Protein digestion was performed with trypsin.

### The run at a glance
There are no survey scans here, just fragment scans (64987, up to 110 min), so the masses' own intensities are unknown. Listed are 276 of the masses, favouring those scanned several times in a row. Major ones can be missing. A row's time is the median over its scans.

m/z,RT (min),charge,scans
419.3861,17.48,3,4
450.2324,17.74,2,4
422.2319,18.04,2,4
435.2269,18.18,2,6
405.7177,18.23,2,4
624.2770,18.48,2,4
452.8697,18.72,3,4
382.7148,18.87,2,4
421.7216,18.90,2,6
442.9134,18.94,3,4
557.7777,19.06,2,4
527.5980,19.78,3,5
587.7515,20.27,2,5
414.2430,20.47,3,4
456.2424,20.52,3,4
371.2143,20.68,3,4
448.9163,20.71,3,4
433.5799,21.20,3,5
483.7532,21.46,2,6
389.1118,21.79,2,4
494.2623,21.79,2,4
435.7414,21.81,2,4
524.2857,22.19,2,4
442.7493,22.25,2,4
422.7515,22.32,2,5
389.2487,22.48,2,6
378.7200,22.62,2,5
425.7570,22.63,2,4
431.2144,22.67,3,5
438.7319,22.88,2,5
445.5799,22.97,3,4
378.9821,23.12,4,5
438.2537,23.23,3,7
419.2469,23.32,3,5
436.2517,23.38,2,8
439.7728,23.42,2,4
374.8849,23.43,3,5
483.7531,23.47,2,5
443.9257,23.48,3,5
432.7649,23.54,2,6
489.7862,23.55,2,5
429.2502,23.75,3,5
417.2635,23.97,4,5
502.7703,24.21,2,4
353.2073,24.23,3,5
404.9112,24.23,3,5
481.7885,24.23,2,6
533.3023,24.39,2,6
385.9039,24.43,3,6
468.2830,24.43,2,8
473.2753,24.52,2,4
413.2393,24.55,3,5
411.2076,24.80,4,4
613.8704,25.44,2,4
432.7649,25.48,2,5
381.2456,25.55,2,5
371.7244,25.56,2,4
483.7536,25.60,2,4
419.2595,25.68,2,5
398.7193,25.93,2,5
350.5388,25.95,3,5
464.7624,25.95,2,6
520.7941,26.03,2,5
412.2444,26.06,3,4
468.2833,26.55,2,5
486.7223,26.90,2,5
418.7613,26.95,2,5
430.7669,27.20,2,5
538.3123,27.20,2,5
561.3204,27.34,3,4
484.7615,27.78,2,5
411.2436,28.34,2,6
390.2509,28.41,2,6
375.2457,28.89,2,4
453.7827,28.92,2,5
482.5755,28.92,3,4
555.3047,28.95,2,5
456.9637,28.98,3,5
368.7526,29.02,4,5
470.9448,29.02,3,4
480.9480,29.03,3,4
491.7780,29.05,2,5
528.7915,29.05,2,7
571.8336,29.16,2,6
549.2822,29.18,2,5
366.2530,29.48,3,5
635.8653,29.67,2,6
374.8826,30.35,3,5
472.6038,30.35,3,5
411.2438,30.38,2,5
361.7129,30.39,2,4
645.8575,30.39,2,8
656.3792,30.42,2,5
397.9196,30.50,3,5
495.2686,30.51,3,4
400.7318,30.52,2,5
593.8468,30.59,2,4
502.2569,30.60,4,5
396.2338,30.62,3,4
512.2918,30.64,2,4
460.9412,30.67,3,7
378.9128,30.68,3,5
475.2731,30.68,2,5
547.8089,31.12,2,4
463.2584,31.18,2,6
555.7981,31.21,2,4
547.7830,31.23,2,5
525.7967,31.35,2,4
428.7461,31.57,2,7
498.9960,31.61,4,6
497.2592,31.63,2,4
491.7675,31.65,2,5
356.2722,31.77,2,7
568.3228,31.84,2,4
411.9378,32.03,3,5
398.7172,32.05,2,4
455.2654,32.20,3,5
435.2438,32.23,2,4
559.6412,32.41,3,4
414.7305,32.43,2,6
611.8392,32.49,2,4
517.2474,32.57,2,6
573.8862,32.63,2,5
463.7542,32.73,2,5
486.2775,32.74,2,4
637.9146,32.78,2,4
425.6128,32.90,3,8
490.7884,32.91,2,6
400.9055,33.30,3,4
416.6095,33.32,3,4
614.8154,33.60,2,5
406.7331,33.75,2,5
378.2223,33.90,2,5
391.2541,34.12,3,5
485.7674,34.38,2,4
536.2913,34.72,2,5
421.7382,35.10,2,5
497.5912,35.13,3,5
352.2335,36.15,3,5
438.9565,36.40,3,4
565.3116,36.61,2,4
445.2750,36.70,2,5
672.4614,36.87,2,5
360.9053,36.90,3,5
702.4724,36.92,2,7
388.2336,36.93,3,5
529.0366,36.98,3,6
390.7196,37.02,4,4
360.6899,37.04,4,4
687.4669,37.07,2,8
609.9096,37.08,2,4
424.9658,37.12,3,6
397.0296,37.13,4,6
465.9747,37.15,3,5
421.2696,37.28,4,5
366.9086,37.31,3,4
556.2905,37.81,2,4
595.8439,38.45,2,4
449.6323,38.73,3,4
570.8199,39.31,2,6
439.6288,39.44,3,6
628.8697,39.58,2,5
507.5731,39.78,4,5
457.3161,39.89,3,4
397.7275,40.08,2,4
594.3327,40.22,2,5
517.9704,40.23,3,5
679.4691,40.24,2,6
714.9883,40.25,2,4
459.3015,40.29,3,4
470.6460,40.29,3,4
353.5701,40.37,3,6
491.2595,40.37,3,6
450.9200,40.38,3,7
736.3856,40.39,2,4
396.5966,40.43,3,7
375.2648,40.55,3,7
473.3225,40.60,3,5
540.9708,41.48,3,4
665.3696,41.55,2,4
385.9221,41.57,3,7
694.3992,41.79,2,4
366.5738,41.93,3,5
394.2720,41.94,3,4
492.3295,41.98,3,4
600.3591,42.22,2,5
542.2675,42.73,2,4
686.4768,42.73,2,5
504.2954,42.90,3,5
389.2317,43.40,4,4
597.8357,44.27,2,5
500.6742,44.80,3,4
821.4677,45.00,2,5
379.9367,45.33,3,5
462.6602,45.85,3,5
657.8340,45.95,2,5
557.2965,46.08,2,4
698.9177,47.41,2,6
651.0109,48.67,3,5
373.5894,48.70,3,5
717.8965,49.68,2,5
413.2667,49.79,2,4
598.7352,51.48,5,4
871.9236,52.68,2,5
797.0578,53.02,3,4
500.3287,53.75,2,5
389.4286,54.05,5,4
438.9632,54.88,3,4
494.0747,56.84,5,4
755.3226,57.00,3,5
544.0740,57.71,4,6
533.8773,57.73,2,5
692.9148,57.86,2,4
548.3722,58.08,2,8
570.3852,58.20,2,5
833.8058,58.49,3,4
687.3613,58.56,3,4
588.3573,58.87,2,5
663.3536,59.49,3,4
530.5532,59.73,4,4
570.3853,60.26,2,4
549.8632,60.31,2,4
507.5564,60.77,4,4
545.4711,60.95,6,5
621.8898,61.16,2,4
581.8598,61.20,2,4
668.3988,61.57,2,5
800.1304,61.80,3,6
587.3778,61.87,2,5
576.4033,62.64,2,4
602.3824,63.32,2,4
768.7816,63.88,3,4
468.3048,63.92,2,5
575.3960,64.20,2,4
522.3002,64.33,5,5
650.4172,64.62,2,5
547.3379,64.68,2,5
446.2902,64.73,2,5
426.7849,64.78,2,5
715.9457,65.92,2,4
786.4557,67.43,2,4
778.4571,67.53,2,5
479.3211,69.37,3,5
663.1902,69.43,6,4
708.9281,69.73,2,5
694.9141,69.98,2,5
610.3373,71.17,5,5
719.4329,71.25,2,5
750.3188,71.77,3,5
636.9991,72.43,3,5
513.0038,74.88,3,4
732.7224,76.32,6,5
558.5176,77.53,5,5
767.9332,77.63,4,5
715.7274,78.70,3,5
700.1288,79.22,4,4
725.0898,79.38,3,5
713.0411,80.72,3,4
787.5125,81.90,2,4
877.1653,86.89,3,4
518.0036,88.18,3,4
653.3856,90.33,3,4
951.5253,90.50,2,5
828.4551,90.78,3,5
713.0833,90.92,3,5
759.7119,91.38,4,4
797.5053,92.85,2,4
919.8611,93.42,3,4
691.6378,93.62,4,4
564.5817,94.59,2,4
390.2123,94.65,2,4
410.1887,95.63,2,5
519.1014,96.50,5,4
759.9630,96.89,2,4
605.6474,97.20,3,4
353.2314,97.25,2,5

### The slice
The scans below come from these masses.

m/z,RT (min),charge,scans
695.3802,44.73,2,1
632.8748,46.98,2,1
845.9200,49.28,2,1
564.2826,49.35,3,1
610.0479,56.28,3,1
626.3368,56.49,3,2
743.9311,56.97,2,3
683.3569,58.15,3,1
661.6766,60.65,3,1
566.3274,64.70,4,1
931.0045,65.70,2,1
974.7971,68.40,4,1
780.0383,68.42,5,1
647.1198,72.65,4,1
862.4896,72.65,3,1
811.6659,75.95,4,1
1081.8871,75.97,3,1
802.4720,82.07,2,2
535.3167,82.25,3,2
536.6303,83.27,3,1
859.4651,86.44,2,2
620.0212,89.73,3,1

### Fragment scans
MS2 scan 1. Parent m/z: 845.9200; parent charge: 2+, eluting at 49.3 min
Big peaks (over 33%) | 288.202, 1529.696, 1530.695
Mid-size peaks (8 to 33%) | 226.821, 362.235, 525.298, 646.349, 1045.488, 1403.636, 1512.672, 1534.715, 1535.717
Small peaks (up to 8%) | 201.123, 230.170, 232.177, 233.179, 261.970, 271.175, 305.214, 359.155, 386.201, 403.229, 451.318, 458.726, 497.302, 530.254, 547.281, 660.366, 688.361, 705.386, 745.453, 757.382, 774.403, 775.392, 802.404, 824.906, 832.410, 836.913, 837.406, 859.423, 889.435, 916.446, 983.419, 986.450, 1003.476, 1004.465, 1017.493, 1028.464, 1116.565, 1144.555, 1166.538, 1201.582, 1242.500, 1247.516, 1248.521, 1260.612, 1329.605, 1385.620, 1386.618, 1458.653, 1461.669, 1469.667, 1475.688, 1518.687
Candidates, best first:
1. [TMTpro]-GYYNGGEVGSDIR	99%
Identified fragments: y2-NH3 (271.175), y2 (288.202), intact tag (305.214), internal VGSD (359.155), b1 (362.235), y3-NH3 (386.201), y3 (403.229), a2 (497.302), b2 (525.298), y5-NH3 (530.254), y5 (547.281), y6 (646.349), a3 (660.366), b3 (688.361), y7-H2O (757.382), a4 (774.403), y7 (775.392), b4 (802.404), y8 (832.410), prec-H2O++ (836.913), prec-NH3++ (837.406), b5 (859.423), y9 (889.435), b6 (916.446), y10-NH3 (986.450), y10 (1003.476), a7 (1017.493), b7-NH3 (1028.464), b7 (1045.488), a8 (1116.565), b8 (1144.555), y11 (1166.538), b9 (1201.582), y12 (1329.605), b11-H2O (1385.620), b11-NH3 (1386.618), b11 (1403.636)

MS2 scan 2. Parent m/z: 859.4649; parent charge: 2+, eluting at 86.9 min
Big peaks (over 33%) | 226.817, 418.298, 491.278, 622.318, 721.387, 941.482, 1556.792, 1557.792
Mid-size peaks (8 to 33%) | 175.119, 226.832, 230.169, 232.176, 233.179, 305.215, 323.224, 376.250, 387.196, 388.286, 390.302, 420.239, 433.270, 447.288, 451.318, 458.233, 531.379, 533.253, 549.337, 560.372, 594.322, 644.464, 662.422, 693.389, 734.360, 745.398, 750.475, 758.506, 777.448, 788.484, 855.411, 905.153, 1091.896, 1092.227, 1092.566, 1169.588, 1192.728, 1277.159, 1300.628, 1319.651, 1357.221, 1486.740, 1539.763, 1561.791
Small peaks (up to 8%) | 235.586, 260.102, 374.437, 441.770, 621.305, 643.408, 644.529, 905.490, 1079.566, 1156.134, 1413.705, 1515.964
Candidates, best first:
1. [TMTpro]-LMLDSAGSVAFFR	75%
2. anything else	25%
Identified fragments: y1 (175.119), intact tag (305.215), a1 (390.302), b1 (418.298), b2 (549.337), b3 (662.422), b4 (777.448), y9 (941.482), b8 (1079.566), y11 (1169.588), y12 (1300.628)

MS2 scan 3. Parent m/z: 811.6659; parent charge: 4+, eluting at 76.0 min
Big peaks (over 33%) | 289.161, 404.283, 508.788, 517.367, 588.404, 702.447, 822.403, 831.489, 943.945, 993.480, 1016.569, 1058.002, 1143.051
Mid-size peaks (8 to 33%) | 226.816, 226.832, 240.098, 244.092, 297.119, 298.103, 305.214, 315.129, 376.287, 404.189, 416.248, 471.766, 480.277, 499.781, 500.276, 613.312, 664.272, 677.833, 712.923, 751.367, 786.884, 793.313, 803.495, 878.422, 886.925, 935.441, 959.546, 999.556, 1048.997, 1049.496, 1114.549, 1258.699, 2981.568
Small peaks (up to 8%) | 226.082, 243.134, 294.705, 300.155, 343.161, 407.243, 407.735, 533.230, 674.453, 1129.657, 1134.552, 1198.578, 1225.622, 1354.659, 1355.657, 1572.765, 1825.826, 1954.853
Candidates, best first:
1. [TMTpro]-VIANEQGIEVNEAAFEK[TMTpro]EMEDNR	99%
Identified fragments: internal NE-H2O (226.082), internal IE (243.134), internal NE (244.092), y2 (289.161), internal ANE-H2O (297.119), internal GIE (300.155), intact tag (305.214), internal ANE (315.129), internal EVN (343.161), a1 (376.287), y3 (404.189), b1 (404.283), b2 (517.367), y4 (533.230), b3 (588.404), y7++ (613.312), y5 (664.272), a4 (674.453), y8++ (677.833), b4 (702.447), y9++ (751.367), y10++ (786.884), y6 (793.313), a5 (803.495), y11++ (822.403), b5 (831.489), y12++ (886.925), y13-NH3++ (935.441), y13++ (943.945), b6 (959.546), y14++ (993.480), b7 (1016.569), y15-H2O++ (1048.997), y15-NH3++ (1049.496), y15++ (1058.002), y16++ (1114.549), b8 (1129.657), y17-NH3++ (1134.552), y17++ (1143.051), y18-NH3++ (1198.578), y7 (1225.622), b9 (1258.699), y8 (1354.659), y8 13C (1355.657), y10 (1572.765)

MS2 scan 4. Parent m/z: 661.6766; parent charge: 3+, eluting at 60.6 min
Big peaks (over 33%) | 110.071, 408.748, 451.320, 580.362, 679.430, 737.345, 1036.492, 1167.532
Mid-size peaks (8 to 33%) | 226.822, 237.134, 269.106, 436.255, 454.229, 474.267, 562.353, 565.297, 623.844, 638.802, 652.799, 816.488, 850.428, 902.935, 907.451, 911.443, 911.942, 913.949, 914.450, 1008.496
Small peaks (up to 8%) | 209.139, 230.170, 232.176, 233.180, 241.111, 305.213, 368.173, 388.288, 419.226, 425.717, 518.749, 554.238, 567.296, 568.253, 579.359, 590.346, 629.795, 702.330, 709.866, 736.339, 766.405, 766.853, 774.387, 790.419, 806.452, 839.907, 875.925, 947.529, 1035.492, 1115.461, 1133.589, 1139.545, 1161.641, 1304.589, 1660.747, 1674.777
Candidates, best first:
1. [TMTpro]-MEGDLGEMHVEK[TMTpro]	99%
Identified fragments: immonium H (110.071), internal HV-CO (209.139), internal HV (237.134), internal MH-CO (241.111), internal MH (269.106), intact tag (305.213), internal MHV (368.173), y4++ (408.748), b1 (436.255), y1 (451.320), y5++ (474.267), y2-H2O (562.353), b2 (565.297), y7++ (567.296), y2 (580.362), y8++ (623.844), b9++ (652.799), y3 (679.430), b10++ (702.330), y10++ (709.866), b4 (737.345), b11++ (766.853), y11++ (774.387), y4 (816.488), b5 (850.428), b6 (907.451), y5 (947.529), a7 (1008.496), b7 (1036.492), y7 (1133.589), a8 (1139.545), b8 (1167.532), b9 (1304.589)

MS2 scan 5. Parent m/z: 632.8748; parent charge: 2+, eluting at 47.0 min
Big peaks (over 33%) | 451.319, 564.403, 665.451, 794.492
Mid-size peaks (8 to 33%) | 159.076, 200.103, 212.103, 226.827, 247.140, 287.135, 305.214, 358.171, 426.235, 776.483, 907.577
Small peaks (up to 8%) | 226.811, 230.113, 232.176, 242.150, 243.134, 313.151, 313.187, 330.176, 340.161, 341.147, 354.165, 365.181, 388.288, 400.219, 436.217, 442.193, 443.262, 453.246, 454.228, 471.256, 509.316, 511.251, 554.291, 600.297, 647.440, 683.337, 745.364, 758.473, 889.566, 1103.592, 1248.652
Candidates, best first:
1. ASAQLETIK[TMTpro]	99%
Identified fragments: b2 (159.076), internal AQ (200.103), b3-H2O (212.103), b3 (230.113), internal QL (242.150), internal LE (243.134), internal SAQ (287.135), intact tag (305.214), internal AQL (313.187), a4 (330.176), b4-H2O (340.161), b4-NH3 (341.147), b4 (358.171), internal SAQL (400.219), a5 (443.262), y1 (451.319), b5-H2O (453.246), b5-NH3 (454.228), b5 (471.256), y6-H2O++ (509.316), y2 (564.403), b6 (600.297), y3-H2O (647.440), y3 (665.451), b7-H2O (683.337), y4-H2O (776.483), y4 (794.492), y5-H2O (889.566), y5 (907.577)

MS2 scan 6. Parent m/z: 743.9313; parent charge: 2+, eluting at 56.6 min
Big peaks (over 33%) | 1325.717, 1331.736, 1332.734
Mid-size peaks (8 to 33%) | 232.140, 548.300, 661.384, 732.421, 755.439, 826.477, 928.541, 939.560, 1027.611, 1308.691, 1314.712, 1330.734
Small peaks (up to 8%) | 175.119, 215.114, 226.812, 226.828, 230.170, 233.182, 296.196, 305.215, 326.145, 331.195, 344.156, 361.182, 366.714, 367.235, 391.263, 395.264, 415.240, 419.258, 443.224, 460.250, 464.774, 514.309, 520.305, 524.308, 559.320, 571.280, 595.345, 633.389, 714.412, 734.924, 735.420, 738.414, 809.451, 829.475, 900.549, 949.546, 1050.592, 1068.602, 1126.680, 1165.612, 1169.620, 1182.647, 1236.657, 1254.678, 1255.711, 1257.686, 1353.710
Candidates, best first:
1. [TMTpro]-NEIAPVVVEGR	99%
Identified fragments: y1 (175.119), y2-NH3 (215.114), y2 (232.140), internal PVV (296.196), intact tag (305.215), y3-NH3 (344.156), y3 (361.182), internal APVV (367.235), a1 (391.263), internal PVVV (395.264), b1 (419.258), y4-NH3 (443.224), y4 (460.250), a2 (520.305), internal PVVVE (524.308), b2 (548.300), y5 (559.320), a3 (633.389), b3 (661.384), b4-H2O (714.412), b4 (732.421), prec-H2O++ (734.924), prec-NH3++ (735.420), y7-NH3 (738.414), y7 (755.439), y8-NH3 (809.451), y8 (826.477), b5 (829.475), a6 (900.549), b6 (928.541), y9 (939.560), b7 (1027.611), y10-H2O (1050.592), y10 (1068.602), b8 (1126.680), b9 (1255.711)

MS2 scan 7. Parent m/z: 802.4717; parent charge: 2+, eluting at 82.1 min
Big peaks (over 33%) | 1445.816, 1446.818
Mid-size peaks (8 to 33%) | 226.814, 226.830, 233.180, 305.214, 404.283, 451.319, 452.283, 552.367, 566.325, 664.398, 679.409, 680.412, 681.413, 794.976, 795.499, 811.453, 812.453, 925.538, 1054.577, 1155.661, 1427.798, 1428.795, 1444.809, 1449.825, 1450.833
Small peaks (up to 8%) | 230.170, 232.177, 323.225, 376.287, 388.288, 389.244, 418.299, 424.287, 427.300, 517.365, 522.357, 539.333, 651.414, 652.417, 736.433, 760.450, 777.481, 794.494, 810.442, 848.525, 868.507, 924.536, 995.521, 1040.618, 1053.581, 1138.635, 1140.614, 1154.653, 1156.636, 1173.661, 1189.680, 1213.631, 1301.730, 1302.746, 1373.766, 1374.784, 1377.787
Candidates, best first:
1. [TMTpro]-FNLMLETK[TMTpro]	99%
Identified fragments: intact tag (305.214), a1 (424.287), y1 (451.319), b1 (452.283), y2 (552.367), b2 (566.325), a3 (651.414), b3 (679.409), y3 (681.413), y4 (794.494), y5 (925.538)

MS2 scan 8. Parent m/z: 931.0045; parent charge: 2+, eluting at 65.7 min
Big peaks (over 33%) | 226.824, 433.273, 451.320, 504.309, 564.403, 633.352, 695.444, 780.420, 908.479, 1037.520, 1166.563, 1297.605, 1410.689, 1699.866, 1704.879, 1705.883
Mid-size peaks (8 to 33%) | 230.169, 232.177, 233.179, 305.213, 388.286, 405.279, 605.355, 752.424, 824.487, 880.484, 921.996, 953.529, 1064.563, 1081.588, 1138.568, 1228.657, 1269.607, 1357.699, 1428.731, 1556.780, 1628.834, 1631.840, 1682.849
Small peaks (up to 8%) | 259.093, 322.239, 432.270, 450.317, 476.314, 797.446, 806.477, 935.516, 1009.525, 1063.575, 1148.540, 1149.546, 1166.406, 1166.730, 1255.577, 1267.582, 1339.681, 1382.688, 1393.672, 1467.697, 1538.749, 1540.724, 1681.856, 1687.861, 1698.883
Candidates, best first:
1. [TMTpro]-QAEFQEEMLK[TMTpro]	99%
Identified fragments: internal EE (259.093), intact tag (305.213), a1 (405.279), b1 (433.273), y1 (451.320), a2 (476.314), b2 (504.309), y2 (564.403), a3 (605.355), b3 (633.352), y3 (695.444), a4 (752.424), b4 (780.420), y4-H2O (806.477), y4 (824.487), a5 (880.484), b5 (908.479), prec-H2O++ (921.996), y5-H2O (935.516), y5 (953.529), a6 (1009.525), b6 (1037.520), y6-H2O (1063.575), y6-NH3 (1064.563), y6 (1081.588), a7 (1138.568), b7-NH3 (1149.546), b7 (1166.563), y7 (1228.657), a8 (1269.607), b8 (1297.605), y8-H2O (1339.681), y8 (1357.699), a9 (1382.688), b9-NH3 (1393.672), b9 (1410.689), y9 (1428.731)

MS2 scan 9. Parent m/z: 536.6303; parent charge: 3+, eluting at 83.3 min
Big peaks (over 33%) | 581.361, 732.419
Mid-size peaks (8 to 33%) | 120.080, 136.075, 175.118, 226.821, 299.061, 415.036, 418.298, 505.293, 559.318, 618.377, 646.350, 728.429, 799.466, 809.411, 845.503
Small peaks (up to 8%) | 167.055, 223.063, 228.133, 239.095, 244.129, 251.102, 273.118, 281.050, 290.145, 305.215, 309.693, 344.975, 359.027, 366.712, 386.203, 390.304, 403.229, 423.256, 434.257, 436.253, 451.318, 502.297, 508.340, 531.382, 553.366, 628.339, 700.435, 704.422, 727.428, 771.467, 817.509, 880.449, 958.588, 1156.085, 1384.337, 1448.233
Candidates, best first:
1. [TMTpro]-LYFAYSGVLDR	99%
Identified fragments: immonium F (120.080), immonium Y (136.075), y1 (175.118), internal SGV (244.129), internal YS (251.102), y2-NH3 (273.118), y2 (290.145), intact tag (305.215), y3-NH3 (386.203), a1 (390.304), y3 (403.229), b1 (418.298), y4 (502.297), a2 (553.366), y5 (559.318), b2 (581.361), y6-H2O (628.339), y6 (646.350), a3 (700.435), b3 (728.429), a4 (771.467), b4 (799.466), y7 (809.411), y8 (880.449)

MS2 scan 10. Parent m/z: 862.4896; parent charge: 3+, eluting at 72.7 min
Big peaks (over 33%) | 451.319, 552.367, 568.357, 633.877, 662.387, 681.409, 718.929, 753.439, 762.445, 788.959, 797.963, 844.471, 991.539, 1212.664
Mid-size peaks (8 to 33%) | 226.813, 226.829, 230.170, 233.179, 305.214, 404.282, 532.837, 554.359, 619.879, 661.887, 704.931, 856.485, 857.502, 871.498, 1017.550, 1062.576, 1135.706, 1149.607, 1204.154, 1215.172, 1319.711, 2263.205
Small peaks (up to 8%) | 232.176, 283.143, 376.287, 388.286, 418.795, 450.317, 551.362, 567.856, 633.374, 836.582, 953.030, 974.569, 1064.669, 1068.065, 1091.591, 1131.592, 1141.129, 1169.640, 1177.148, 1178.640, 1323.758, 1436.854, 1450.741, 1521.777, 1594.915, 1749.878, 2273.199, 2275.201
Candidates, best first:
1. [TMTpro]-VK[TMTpro]GGNAMGLSAFYETK[TMTpro]	99%
Identified fragments: intact tag (305.214), a1 (376.287), b1 (404.282), b2++ (418.795), y1 (451.319), b5++ (532.837), y2 (552.367), b6++ (568.357), b7++ (633.877), b8++ (662.387), y3 (681.409), b9++ (718.929), b10-H2O++ (753.439), b10++ (762.445), b11-H2O++ (788.959), b11++ (797.963), b2 (836.582), y4 (844.471), prec-H2O+++ (856.485), b12++ (871.498), b13++ (953.030), y5 (991.539), b14++ (1017.550), y6 (1062.576), b5 (1064.669), b15++ (1068.065), y15++ (1091.591), y7-H2O (1131.592), b6 (1135.706), y7 (1149.607), y9 (1319.711), b8 (1323.758), b9 (1436.854), y10 (1450.741), b11 (1594.915), y14 (1749.878)

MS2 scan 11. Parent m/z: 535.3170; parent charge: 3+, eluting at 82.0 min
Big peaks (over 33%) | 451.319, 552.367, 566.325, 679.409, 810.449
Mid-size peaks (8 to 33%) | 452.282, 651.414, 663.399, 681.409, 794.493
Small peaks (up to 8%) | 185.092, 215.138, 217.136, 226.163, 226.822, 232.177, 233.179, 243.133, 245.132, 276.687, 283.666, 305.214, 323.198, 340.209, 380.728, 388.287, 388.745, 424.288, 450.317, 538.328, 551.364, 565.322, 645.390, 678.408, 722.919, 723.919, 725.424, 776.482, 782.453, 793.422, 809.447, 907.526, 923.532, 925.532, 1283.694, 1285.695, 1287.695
The same neutral mass as scan 7, at another charge and at about the same time. The peaks in common include scan 7's b1, b2, b3, y1, y2, y3, y4 and y5.
Candidates, best first:
1. [TMTpro]-FNLMLETK[TMTpro]	99%
Identified fragments: internal LE-CO (215.138), internal LM-CO (217.136), y1++ (226.163), internal LE (243.133), internal LM (245.132), y2++ (276.687), intact tag (305.214), y4-H2O++ (388.745), a1 (424.288), y1 (451.319), b1 (452.282), a2 (538.328), y2 (552.367), b2 (566.325), a3 (651.414), y3-H2O (663.399), b3 (679.409), y3 (681.409), y4-H2O (776.482), a4 (782.453), b4-NH3 (793.422), y4 (794.493), b4 (810.449), y5-H2O (907.526), b5 (923.532), y5 (925.532)

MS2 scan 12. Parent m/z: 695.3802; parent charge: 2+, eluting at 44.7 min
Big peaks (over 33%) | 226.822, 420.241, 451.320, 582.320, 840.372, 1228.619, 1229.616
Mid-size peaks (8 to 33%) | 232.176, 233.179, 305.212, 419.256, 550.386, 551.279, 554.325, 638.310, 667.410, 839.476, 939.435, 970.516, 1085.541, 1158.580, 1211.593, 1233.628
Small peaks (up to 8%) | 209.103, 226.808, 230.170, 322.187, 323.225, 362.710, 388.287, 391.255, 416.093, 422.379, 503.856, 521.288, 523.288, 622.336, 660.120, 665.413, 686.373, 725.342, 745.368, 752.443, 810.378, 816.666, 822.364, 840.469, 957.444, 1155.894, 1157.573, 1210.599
Candidates, best first:
1. [TMTpro]-DMSSDVK[TMTpro]	99%
Identified fragments: intact tag (305.212), b1 (420.241), y1 (451.320), a2 (523.288), y2 (550.386), b2 (551.279), b3 (638.310), y3 (665.413), prec-H2O++ (686.373), b4 (725.342), y4 (752.443), b5-H2O (822.364), y5 (839.476), b5 (840.372), b6 (939.435), y6 (970.516)

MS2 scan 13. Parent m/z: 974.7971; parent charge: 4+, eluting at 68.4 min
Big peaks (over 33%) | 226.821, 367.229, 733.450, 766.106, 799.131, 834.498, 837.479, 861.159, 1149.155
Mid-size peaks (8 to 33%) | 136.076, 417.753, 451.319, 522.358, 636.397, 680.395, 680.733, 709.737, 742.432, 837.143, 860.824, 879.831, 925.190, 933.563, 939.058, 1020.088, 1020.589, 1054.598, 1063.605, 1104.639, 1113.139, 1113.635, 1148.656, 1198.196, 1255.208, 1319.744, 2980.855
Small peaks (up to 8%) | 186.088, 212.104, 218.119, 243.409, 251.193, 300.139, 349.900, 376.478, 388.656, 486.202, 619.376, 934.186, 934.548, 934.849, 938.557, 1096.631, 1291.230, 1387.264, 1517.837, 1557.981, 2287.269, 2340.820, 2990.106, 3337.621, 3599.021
Candidates, best first:
1. [TMTpro]-SK[TMTpro]VK[TMTpro]DQNYYSVAVNAGYYVTPNAK[TMTpro]	99%
Identified fragments: immonium Y (136.076), internal NA (186.088), internal PN (212.104), y4++ (367.229), y5++ (417.753), y1 (451.319), y2 (522.358), y3-NH3 (619.376), y3 (636.397), b9+++ (680.395), b9+++ 13C (680.733), y4 (733.450), b11+++ (742.432), b12+++ (766.106), b13+++ (799.131), y5 (834.498), b14+++ (837.143), b14+++ 13C (837.479), b15+++ (860.824), b15+++ 13C (861.159), b16+++ (879.831), y6 (933.563), b17+++ (934.186), b8++ (938.557), b8++ 13C (939.058), b9++ (1020.088), b9++ 13C (1020.589), b10-H2O++ (1054.598), b10++ (1063.605), y7 (1096.631), b11++ (1113.139), b11++ 13C (1113.635), b12++ (1148.656), b12++ 13C (1149.155), b13++ (1198.196), b14++ (1255.208)

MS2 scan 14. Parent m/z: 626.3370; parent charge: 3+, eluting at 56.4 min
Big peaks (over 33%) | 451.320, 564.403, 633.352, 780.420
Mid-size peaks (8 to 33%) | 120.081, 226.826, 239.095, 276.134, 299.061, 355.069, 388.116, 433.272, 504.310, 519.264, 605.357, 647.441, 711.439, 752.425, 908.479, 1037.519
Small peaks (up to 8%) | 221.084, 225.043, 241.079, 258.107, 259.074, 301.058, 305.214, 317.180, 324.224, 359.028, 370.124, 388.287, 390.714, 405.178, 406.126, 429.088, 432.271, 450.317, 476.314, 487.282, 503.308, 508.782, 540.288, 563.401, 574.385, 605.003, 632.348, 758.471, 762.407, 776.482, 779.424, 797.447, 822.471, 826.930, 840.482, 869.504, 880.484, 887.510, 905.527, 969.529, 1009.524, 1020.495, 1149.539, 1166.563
Compared with scan 8, this peptide measures about 15.99 Da heavier. Recurring here: scan 8's b2, b3, b4, b5, b6, b7, y1 and y2. Moved by the same mass: scan 8's y3 to 711.439, y4 to 840.482, y5 to 969.529.
Candidates, best first:
1. [TMTpro]-QAEFQEEM[Oxidation]LK[TMTpro]	99%
Identified fragments: immonium F (120.081), internal QE (258.107), internal FQ (276.134), intact tag (305.214), internal EEM[Oxidation]-H2O (388.116), internal EFQ (405.178), internal EEM[Oxidation] (406.126), b1 (433.272), y1 (451.320), a2 (476.314), b2-NH3 (487.282), b2 (504.310), y6-H2O++ (540.288), y2 (564.403), prec-CH4SO+++ (605.003), a3 (605.357), b3 (633.352), y3-CH4SO (647.441), y3 (711.439), a4 (752.425), b4-H2O (762.407), y4-CH4SO (776.482), b4 (780.420), y4-H2O (822.471), y4 (840.482), a5 (880.484), y5-CH4SO (905.527), b5 (908.479), y5 (969.529), a6 (1009.524), b6-NH3 (1020.495), b6 (1037.519), b7-NH3 (1149.539), b7 (1166.563)

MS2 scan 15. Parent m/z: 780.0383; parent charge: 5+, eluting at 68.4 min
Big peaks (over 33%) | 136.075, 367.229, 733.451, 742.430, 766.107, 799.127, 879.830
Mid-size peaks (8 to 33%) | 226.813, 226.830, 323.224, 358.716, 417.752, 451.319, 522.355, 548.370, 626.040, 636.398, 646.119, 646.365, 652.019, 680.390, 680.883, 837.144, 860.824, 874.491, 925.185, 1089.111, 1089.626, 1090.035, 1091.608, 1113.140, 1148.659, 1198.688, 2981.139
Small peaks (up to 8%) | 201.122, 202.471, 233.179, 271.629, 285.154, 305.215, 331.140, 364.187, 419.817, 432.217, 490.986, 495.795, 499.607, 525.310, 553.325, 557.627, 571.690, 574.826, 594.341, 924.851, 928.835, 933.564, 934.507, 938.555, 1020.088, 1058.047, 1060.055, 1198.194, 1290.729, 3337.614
The same neutral mass as scan 13, at another charge and at about the same time. Shared peaks include that scan's b16+++, y1, y2, y3, y4, y4++, y5++ and y6.
Candidates, best first:
1. [TMTpro]-SK[TMTpro]VK[TMTpro]DQNYYSVAVNAGYYVTPNAK[TMTpro]	99%
Identified fragments: immonium Y (136.075), internal VT (201.122), internal AVN (285.154), intact tag (305.215), y4-NH3++ (358.716), internal YVT (364.187), y4++ (367.229), y5++ (417.752), y1 (451.319), b5+++ (490.986), y2 (522.355), b7+++ (571.690), b8+++ (626.040), y3 (636.398), b9+++ (680.390), y4 (733.451), b11+++ (742.430), b12+++ (766.107), b13+++ (799.127), b14+++ (837.144), b15+++ (860.824), b16+++ (879.830), y6 (933.564), b8++ (938.555), b9++ (1020.088), b11++ (1113.140), b12++ (1148.659), b13++ (1198.194), b13++ 13C (1198.688), b15++ (1290.729)

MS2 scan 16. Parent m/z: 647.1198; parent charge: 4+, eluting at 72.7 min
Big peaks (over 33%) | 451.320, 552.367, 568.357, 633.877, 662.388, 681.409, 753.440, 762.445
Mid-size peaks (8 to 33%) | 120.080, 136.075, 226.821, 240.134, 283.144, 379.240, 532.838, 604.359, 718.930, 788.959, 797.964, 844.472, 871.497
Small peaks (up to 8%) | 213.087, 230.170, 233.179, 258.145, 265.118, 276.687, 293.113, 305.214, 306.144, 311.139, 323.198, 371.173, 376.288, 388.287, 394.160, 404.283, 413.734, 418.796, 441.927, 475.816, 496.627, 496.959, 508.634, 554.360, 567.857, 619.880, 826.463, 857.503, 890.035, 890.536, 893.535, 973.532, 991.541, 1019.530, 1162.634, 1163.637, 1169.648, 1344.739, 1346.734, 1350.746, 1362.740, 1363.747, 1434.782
Same neutral mass as scan 10, at another charge and at about the same time. Recurring here: scan 10's b10++, b11++, b12++, y1, y2, y3, y4 and y5.
Candidates, best first:
1. [TMTpro]-VK[TMTpro]GGNAMGLSAFYETK[TMTpro]	99%
Identified fragments: immonium F (120.080), immonium Y (136.075), internal GLS-H2O (240.134), internal GLS (258.145), internal YE-CO (265.118), y2++ (276.687), internal FY-CO (283.144), internal YE (293.113), intact tag (305.214), internal SAF (306.144), internal FY (311.139), a1 (376.288), internal YET (394.160), b1 (404.283), y4-H2O++ (413.734), b2++ (418.796), y1 (451.320), b4++ (475.816), b5++ (532.838), y2 (552.367), b6++ (568.357), b7++ (633.877), b8++ (662.388), y3 (681.409), b9++ (718.930), b10-H2O++ (753.440), b10++ (762.445), b11-H2O++ (788.959), b11++ (797.964), y4-H2O (826.463), y4 (844.472), b12++ (871.497), y5-H2O (973.532), y5 (991.541)

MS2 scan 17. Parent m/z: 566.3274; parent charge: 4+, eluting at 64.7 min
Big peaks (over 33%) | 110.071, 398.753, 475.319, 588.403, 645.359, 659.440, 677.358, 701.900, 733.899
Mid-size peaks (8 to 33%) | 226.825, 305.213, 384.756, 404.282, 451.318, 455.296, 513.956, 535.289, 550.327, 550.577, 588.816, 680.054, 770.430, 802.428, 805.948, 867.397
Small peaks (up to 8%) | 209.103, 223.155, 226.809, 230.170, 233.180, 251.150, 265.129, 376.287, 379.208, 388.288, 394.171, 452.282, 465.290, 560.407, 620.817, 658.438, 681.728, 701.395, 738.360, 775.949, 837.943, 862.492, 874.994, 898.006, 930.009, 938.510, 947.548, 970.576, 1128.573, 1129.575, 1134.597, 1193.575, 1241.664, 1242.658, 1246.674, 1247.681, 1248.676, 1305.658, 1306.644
Candidates, best first:
1. [TMTpro]-VALAHLLNREEM[Oxidation]NK[TMTpro]	99%
Identified fragments: immonium H (110.071), internal AH (209.103), internal HL-CO (223.155), internal HL (251.150), intact tag (305.213), a1 (376.287), b5++ (398.753), b1 (404.282), y1 (451.318), b6++ (455.296), b2 (475.319), y10+++ (535.289), prec-CH4SO++++ (550.327), prec-CH4SO++++ 13C (550.577), a3 (560.407), b3 (588.403), y7-CH4SO++ (588.816), y7++ (620.817), y8-CH4SO++ (645.359), b4 (659.440), y8++ (677.358), y9-CH4SO++ (701.900), y9++ (733.899), y10-CH4SO++ (770.430), b11++ (775.949), y10++ (802.428), y11-CH4SO++ (805.948), y11++ (837.943), y13-CH4SO++ (898.006), y13++ (930.009)

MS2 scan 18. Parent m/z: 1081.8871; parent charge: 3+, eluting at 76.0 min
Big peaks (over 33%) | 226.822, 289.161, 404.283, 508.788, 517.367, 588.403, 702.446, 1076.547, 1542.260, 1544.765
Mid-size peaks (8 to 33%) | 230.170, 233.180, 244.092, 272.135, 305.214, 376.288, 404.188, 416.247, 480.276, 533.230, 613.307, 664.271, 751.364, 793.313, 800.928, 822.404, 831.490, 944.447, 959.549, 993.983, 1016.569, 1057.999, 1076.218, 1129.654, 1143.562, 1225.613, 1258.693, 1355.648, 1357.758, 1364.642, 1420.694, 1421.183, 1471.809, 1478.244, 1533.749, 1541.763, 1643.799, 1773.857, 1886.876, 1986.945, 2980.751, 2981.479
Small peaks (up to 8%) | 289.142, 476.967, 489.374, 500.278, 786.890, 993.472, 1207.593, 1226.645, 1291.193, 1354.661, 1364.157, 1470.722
Same neutral mass as scan 3, at another charge and at about the same time. The peaks in common include that scan's y7, y7++, y8, y9++, y10++, y11++, y14++ and y15++.
Candidates, best first:
1. [TMTpro]-VIANEQGIEVNEAAFEK[TMTpro]EMEDNR	99%
Identified fragments: internal NE (244.092), y2-NH3 (272.135), y2 (289.161), intact tag (305.214), a1 (376.288), y3 (404.188), b1 (404.283), a2 (489.374), b2 (517.367), y4 (533.230), b3 (588.403), y7++ (613.307), y5 (664.271), b4 (702.446), y9++ (751.364), y10++ (786.890), y6 (793.313), y11++ (822.404), b5 (831.490), b6 (959.549), y14++ (993.472), y14++ 13C (993.983), b7 (1016.569), y15++ (1057.999), prec-NH3+++ (1076.218), prec-NH3+++ 13C (1076.547), b8 (1129.654), y7-H2O (1207.593), y7 (1225.613), b9 (1258.693), y8 (1354.661), b10 (1357.758), y21++ (1364.157), y22++ (1420.694), b11 (1471.809), b21++ (1478.244), y11 (1643.799), y13 (1886.876)

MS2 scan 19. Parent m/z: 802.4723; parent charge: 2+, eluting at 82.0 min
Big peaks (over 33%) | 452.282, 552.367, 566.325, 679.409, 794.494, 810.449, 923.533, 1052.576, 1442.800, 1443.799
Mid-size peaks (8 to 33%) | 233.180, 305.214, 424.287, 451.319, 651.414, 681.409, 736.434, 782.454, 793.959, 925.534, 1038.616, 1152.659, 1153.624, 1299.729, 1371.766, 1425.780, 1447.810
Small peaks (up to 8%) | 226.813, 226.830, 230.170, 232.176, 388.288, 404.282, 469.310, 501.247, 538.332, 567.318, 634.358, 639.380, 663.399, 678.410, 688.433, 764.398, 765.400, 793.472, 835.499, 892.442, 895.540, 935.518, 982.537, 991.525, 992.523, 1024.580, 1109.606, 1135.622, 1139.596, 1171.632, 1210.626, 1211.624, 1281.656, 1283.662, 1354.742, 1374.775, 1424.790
The same neutral mass as scan 11, in a different charge state and at about the same time. Recurring here: that scan's b3, b4, b5, y1, y2, y3, y4 and y5.
Candidates, best first:
1. [TMTpro]-FNLMLETK[TMTpro]	99%
Identified fragments: intact tag (305.214), a1 (424.287), y1 (451.319), b1 (452.282), a2 (538.332), y2 (552.367), b2 (566.325), a3 (651.414), y3-H2O (663.399), b3 (679.409), y3 (681.409), a4 (782.454), prec-H2O++ (793.472), prec-NH3++ (793.959), y4 (794.494), b4 (810.449), a5 (895.540), b5 (923.533), y5 (925.534), a6 (1024.580), y6 (1038.616), b6 (1052.576), b7-H2O (1135.622), y7 (1152.659), b7 (1153.624)

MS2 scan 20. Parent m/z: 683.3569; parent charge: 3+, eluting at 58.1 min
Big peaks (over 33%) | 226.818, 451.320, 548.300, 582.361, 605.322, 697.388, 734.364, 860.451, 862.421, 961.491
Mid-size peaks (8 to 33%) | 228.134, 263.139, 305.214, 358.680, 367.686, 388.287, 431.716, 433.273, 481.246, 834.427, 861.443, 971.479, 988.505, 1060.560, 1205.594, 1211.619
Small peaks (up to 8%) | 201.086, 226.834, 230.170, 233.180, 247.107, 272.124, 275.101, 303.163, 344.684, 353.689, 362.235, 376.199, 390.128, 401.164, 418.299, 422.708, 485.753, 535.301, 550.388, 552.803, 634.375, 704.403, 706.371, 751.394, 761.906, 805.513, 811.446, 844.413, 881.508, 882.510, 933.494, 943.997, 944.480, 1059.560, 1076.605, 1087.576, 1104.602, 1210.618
Candidates, best first:
1. [TMTpro]-GADGEQVVQYDMK[TMTpro]	95%
Identified fragments: internal QV (228.134), intact tag (305.214), b1 (362.235), b2 (433.273), y1 (451.320), y5-H2O++ (485.753), b3 (548.300), y2 (582.361), b4 (605.322), y3 (697.388), a5 (706.371), b5 (734.364), a6 (834.427), b6-H2O (844.413), y4 (860.451), b6 (862.421), a7 (933.494), b7 (961.491), y5-NH3 (971.479), y5 (988.505), b8 (1060.560), y6 (1087.576)

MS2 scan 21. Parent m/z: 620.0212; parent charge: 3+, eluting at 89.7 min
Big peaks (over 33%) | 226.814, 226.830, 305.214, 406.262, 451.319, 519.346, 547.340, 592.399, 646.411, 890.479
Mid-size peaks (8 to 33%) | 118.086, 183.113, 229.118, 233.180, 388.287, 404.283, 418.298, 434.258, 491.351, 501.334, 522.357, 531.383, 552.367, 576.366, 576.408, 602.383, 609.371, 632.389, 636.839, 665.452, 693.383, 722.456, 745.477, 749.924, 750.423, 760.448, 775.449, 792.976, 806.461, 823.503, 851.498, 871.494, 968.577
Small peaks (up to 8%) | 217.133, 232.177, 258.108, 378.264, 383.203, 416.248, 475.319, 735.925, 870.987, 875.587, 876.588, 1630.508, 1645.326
Candidates, best first:
1. [TMTpro]-ELVEDPERLLLEV	99%
Identified fragments: y1 (118.086), y2-H2O (229.118), intact tag (305.214), internal PER (383.203), a1 (406.262), b1 (434.258), a2 (519.346), b2 (547.340), internal PERLL (609.371), b8++ (636.839), b3 (646.411), b9++ (693.383), internal PERLLL (722.456), b10++ (749.924), b10++ 13C (750.423), b4 (775.449), b11++ (806.461), b12++ (870.987), b12++ 13C (871.494), b5 (890.479), y8 (968.577)

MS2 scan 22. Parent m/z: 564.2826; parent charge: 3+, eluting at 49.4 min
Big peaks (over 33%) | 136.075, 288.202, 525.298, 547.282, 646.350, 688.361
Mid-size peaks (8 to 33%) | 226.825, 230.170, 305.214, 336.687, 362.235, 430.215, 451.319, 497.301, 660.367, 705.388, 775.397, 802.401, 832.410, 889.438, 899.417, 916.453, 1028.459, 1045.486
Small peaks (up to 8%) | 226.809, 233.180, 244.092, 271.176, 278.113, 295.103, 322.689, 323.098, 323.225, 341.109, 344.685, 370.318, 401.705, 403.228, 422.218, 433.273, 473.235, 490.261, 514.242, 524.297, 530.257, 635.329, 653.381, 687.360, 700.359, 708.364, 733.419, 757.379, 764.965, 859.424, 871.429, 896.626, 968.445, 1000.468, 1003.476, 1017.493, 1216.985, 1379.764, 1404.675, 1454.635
Same neutral mass as scan 1, in a different charge state and at about the same time. Shared peaks include that scan's y2, y3, y5, y6, y7, y8, y9 and y10.
Candidates, best first:
1. [TMTpro]-GYYNGGEVGSDIR	99%
Identified fragments: immonium Y (136.075), internal GGE (244.092), y2-NH3 (271.176), internal YN (278.113), y2 (288.202), intact tag (305.214), b1 (362.235), y3 (403.228), y4-NH3 (473.235), y4 (490.261), a2 (497.301), b2 (525.298), y5-NH3 (530.257), y5 (547.282), y6 (646.350), a3 (660.367), b3 (688.361), y7-H2O (757.379), y7 (775.397), b4 (802.401), y8 (832.410), b5 (859.424), y9-H2O (871.429), y9 (889.438), b6-NH3 (899.417), b6 (916.453), y10 (1003.476), a7 (1017.493), b7-NH3 (1028.459), b7 (1045.486)

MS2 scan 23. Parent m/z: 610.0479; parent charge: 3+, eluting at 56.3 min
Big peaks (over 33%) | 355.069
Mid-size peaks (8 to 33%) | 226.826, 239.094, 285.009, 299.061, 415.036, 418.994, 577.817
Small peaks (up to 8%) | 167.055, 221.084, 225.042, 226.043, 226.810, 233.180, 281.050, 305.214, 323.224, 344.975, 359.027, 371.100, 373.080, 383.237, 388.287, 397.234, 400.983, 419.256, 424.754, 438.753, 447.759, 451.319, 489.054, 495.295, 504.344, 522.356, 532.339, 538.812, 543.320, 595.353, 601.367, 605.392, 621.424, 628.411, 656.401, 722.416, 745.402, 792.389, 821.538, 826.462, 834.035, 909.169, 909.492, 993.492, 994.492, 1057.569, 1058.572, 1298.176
Candidates, best first:
1. [TMTpro]-THLHTLSLVAK[TMTpro]	90%
Identified fragments: intact tag (305.214), b4++ (397.234), b5-H2O++ (438.753), b5++ (447.759), y1 (451.319), b6-H2O++ (495.295), y2-H2O (504.344), y2 (522.356), b7-H2O++ (538.812), b2 (543.320), b8-H2O++ (595.353), y3 (621.424), a3 (628.411), b3 (656.401), y5 (821.538)

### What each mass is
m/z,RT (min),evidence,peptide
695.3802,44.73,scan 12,[TMTpro]-DMSSDVK[TMTpro]
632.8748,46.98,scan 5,ASAQLETIK[TMTpro]
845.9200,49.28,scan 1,[TMTpro]-GYYNGGEVGSDIR
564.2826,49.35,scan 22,[TMTpro]-GYYNGGEVGSDIR
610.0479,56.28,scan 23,[TMTpro]-THLHTLSLVAK[TMTpro]
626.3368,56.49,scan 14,[TMTpro]-QAEFQEEM[Oxidation]LK[TMTpro]
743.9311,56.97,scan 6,[TMTpro]-NEIAPVVVEGR
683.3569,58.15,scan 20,[TMTpro]-GADGEQVVQYDMK[TMTpro]
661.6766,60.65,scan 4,[TMTpro]-MEGDLGEMHVEK[TMTpro]
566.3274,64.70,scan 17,[TMTpro]-VALAHLLNREEM[Oxidation]NK[TMTpro]
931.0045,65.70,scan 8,[TMTpro]-QAEFQEEMLK[TMTpro]
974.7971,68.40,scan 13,[TMTpro]-SK[TMTpro]VK[TMTpro]DQNYYSVAVNAGYYVTPNAK[TMTpro]
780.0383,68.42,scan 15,[TMTpro]-SK[TMTpro]VK[TMTpro]DQNYYSVAVNAGYYVTPNAK[TMTpro]
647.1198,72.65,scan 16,[TMTpro]-VK[TMTpro]GGNAMGLSAFYETK[TMTpro]
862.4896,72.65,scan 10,[TMTpro]-VK[TMTpro]GGNAMGLSAFYETK[TMTpro]
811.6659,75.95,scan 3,[TMTpro]-VIANEQGIEVNEAAFEK[TMTpro]EMEDNR
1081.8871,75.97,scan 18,[TMTpro]-VIANEQGIEVNEAAFEK[TMTpro]EMEDNR
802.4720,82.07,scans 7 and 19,[TMTpro]-FNLMLETK[TMTpro]
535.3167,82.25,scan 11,[TMTpro]-FNLMLETK[TMTpro]
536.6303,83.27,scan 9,[TMTpro]-LYFAYSGVLDR
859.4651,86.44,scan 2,[TMTpro]-LMLDSAGSVAFFR (uncertain)
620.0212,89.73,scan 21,[TMTpro]-ELVEDPERLLLEV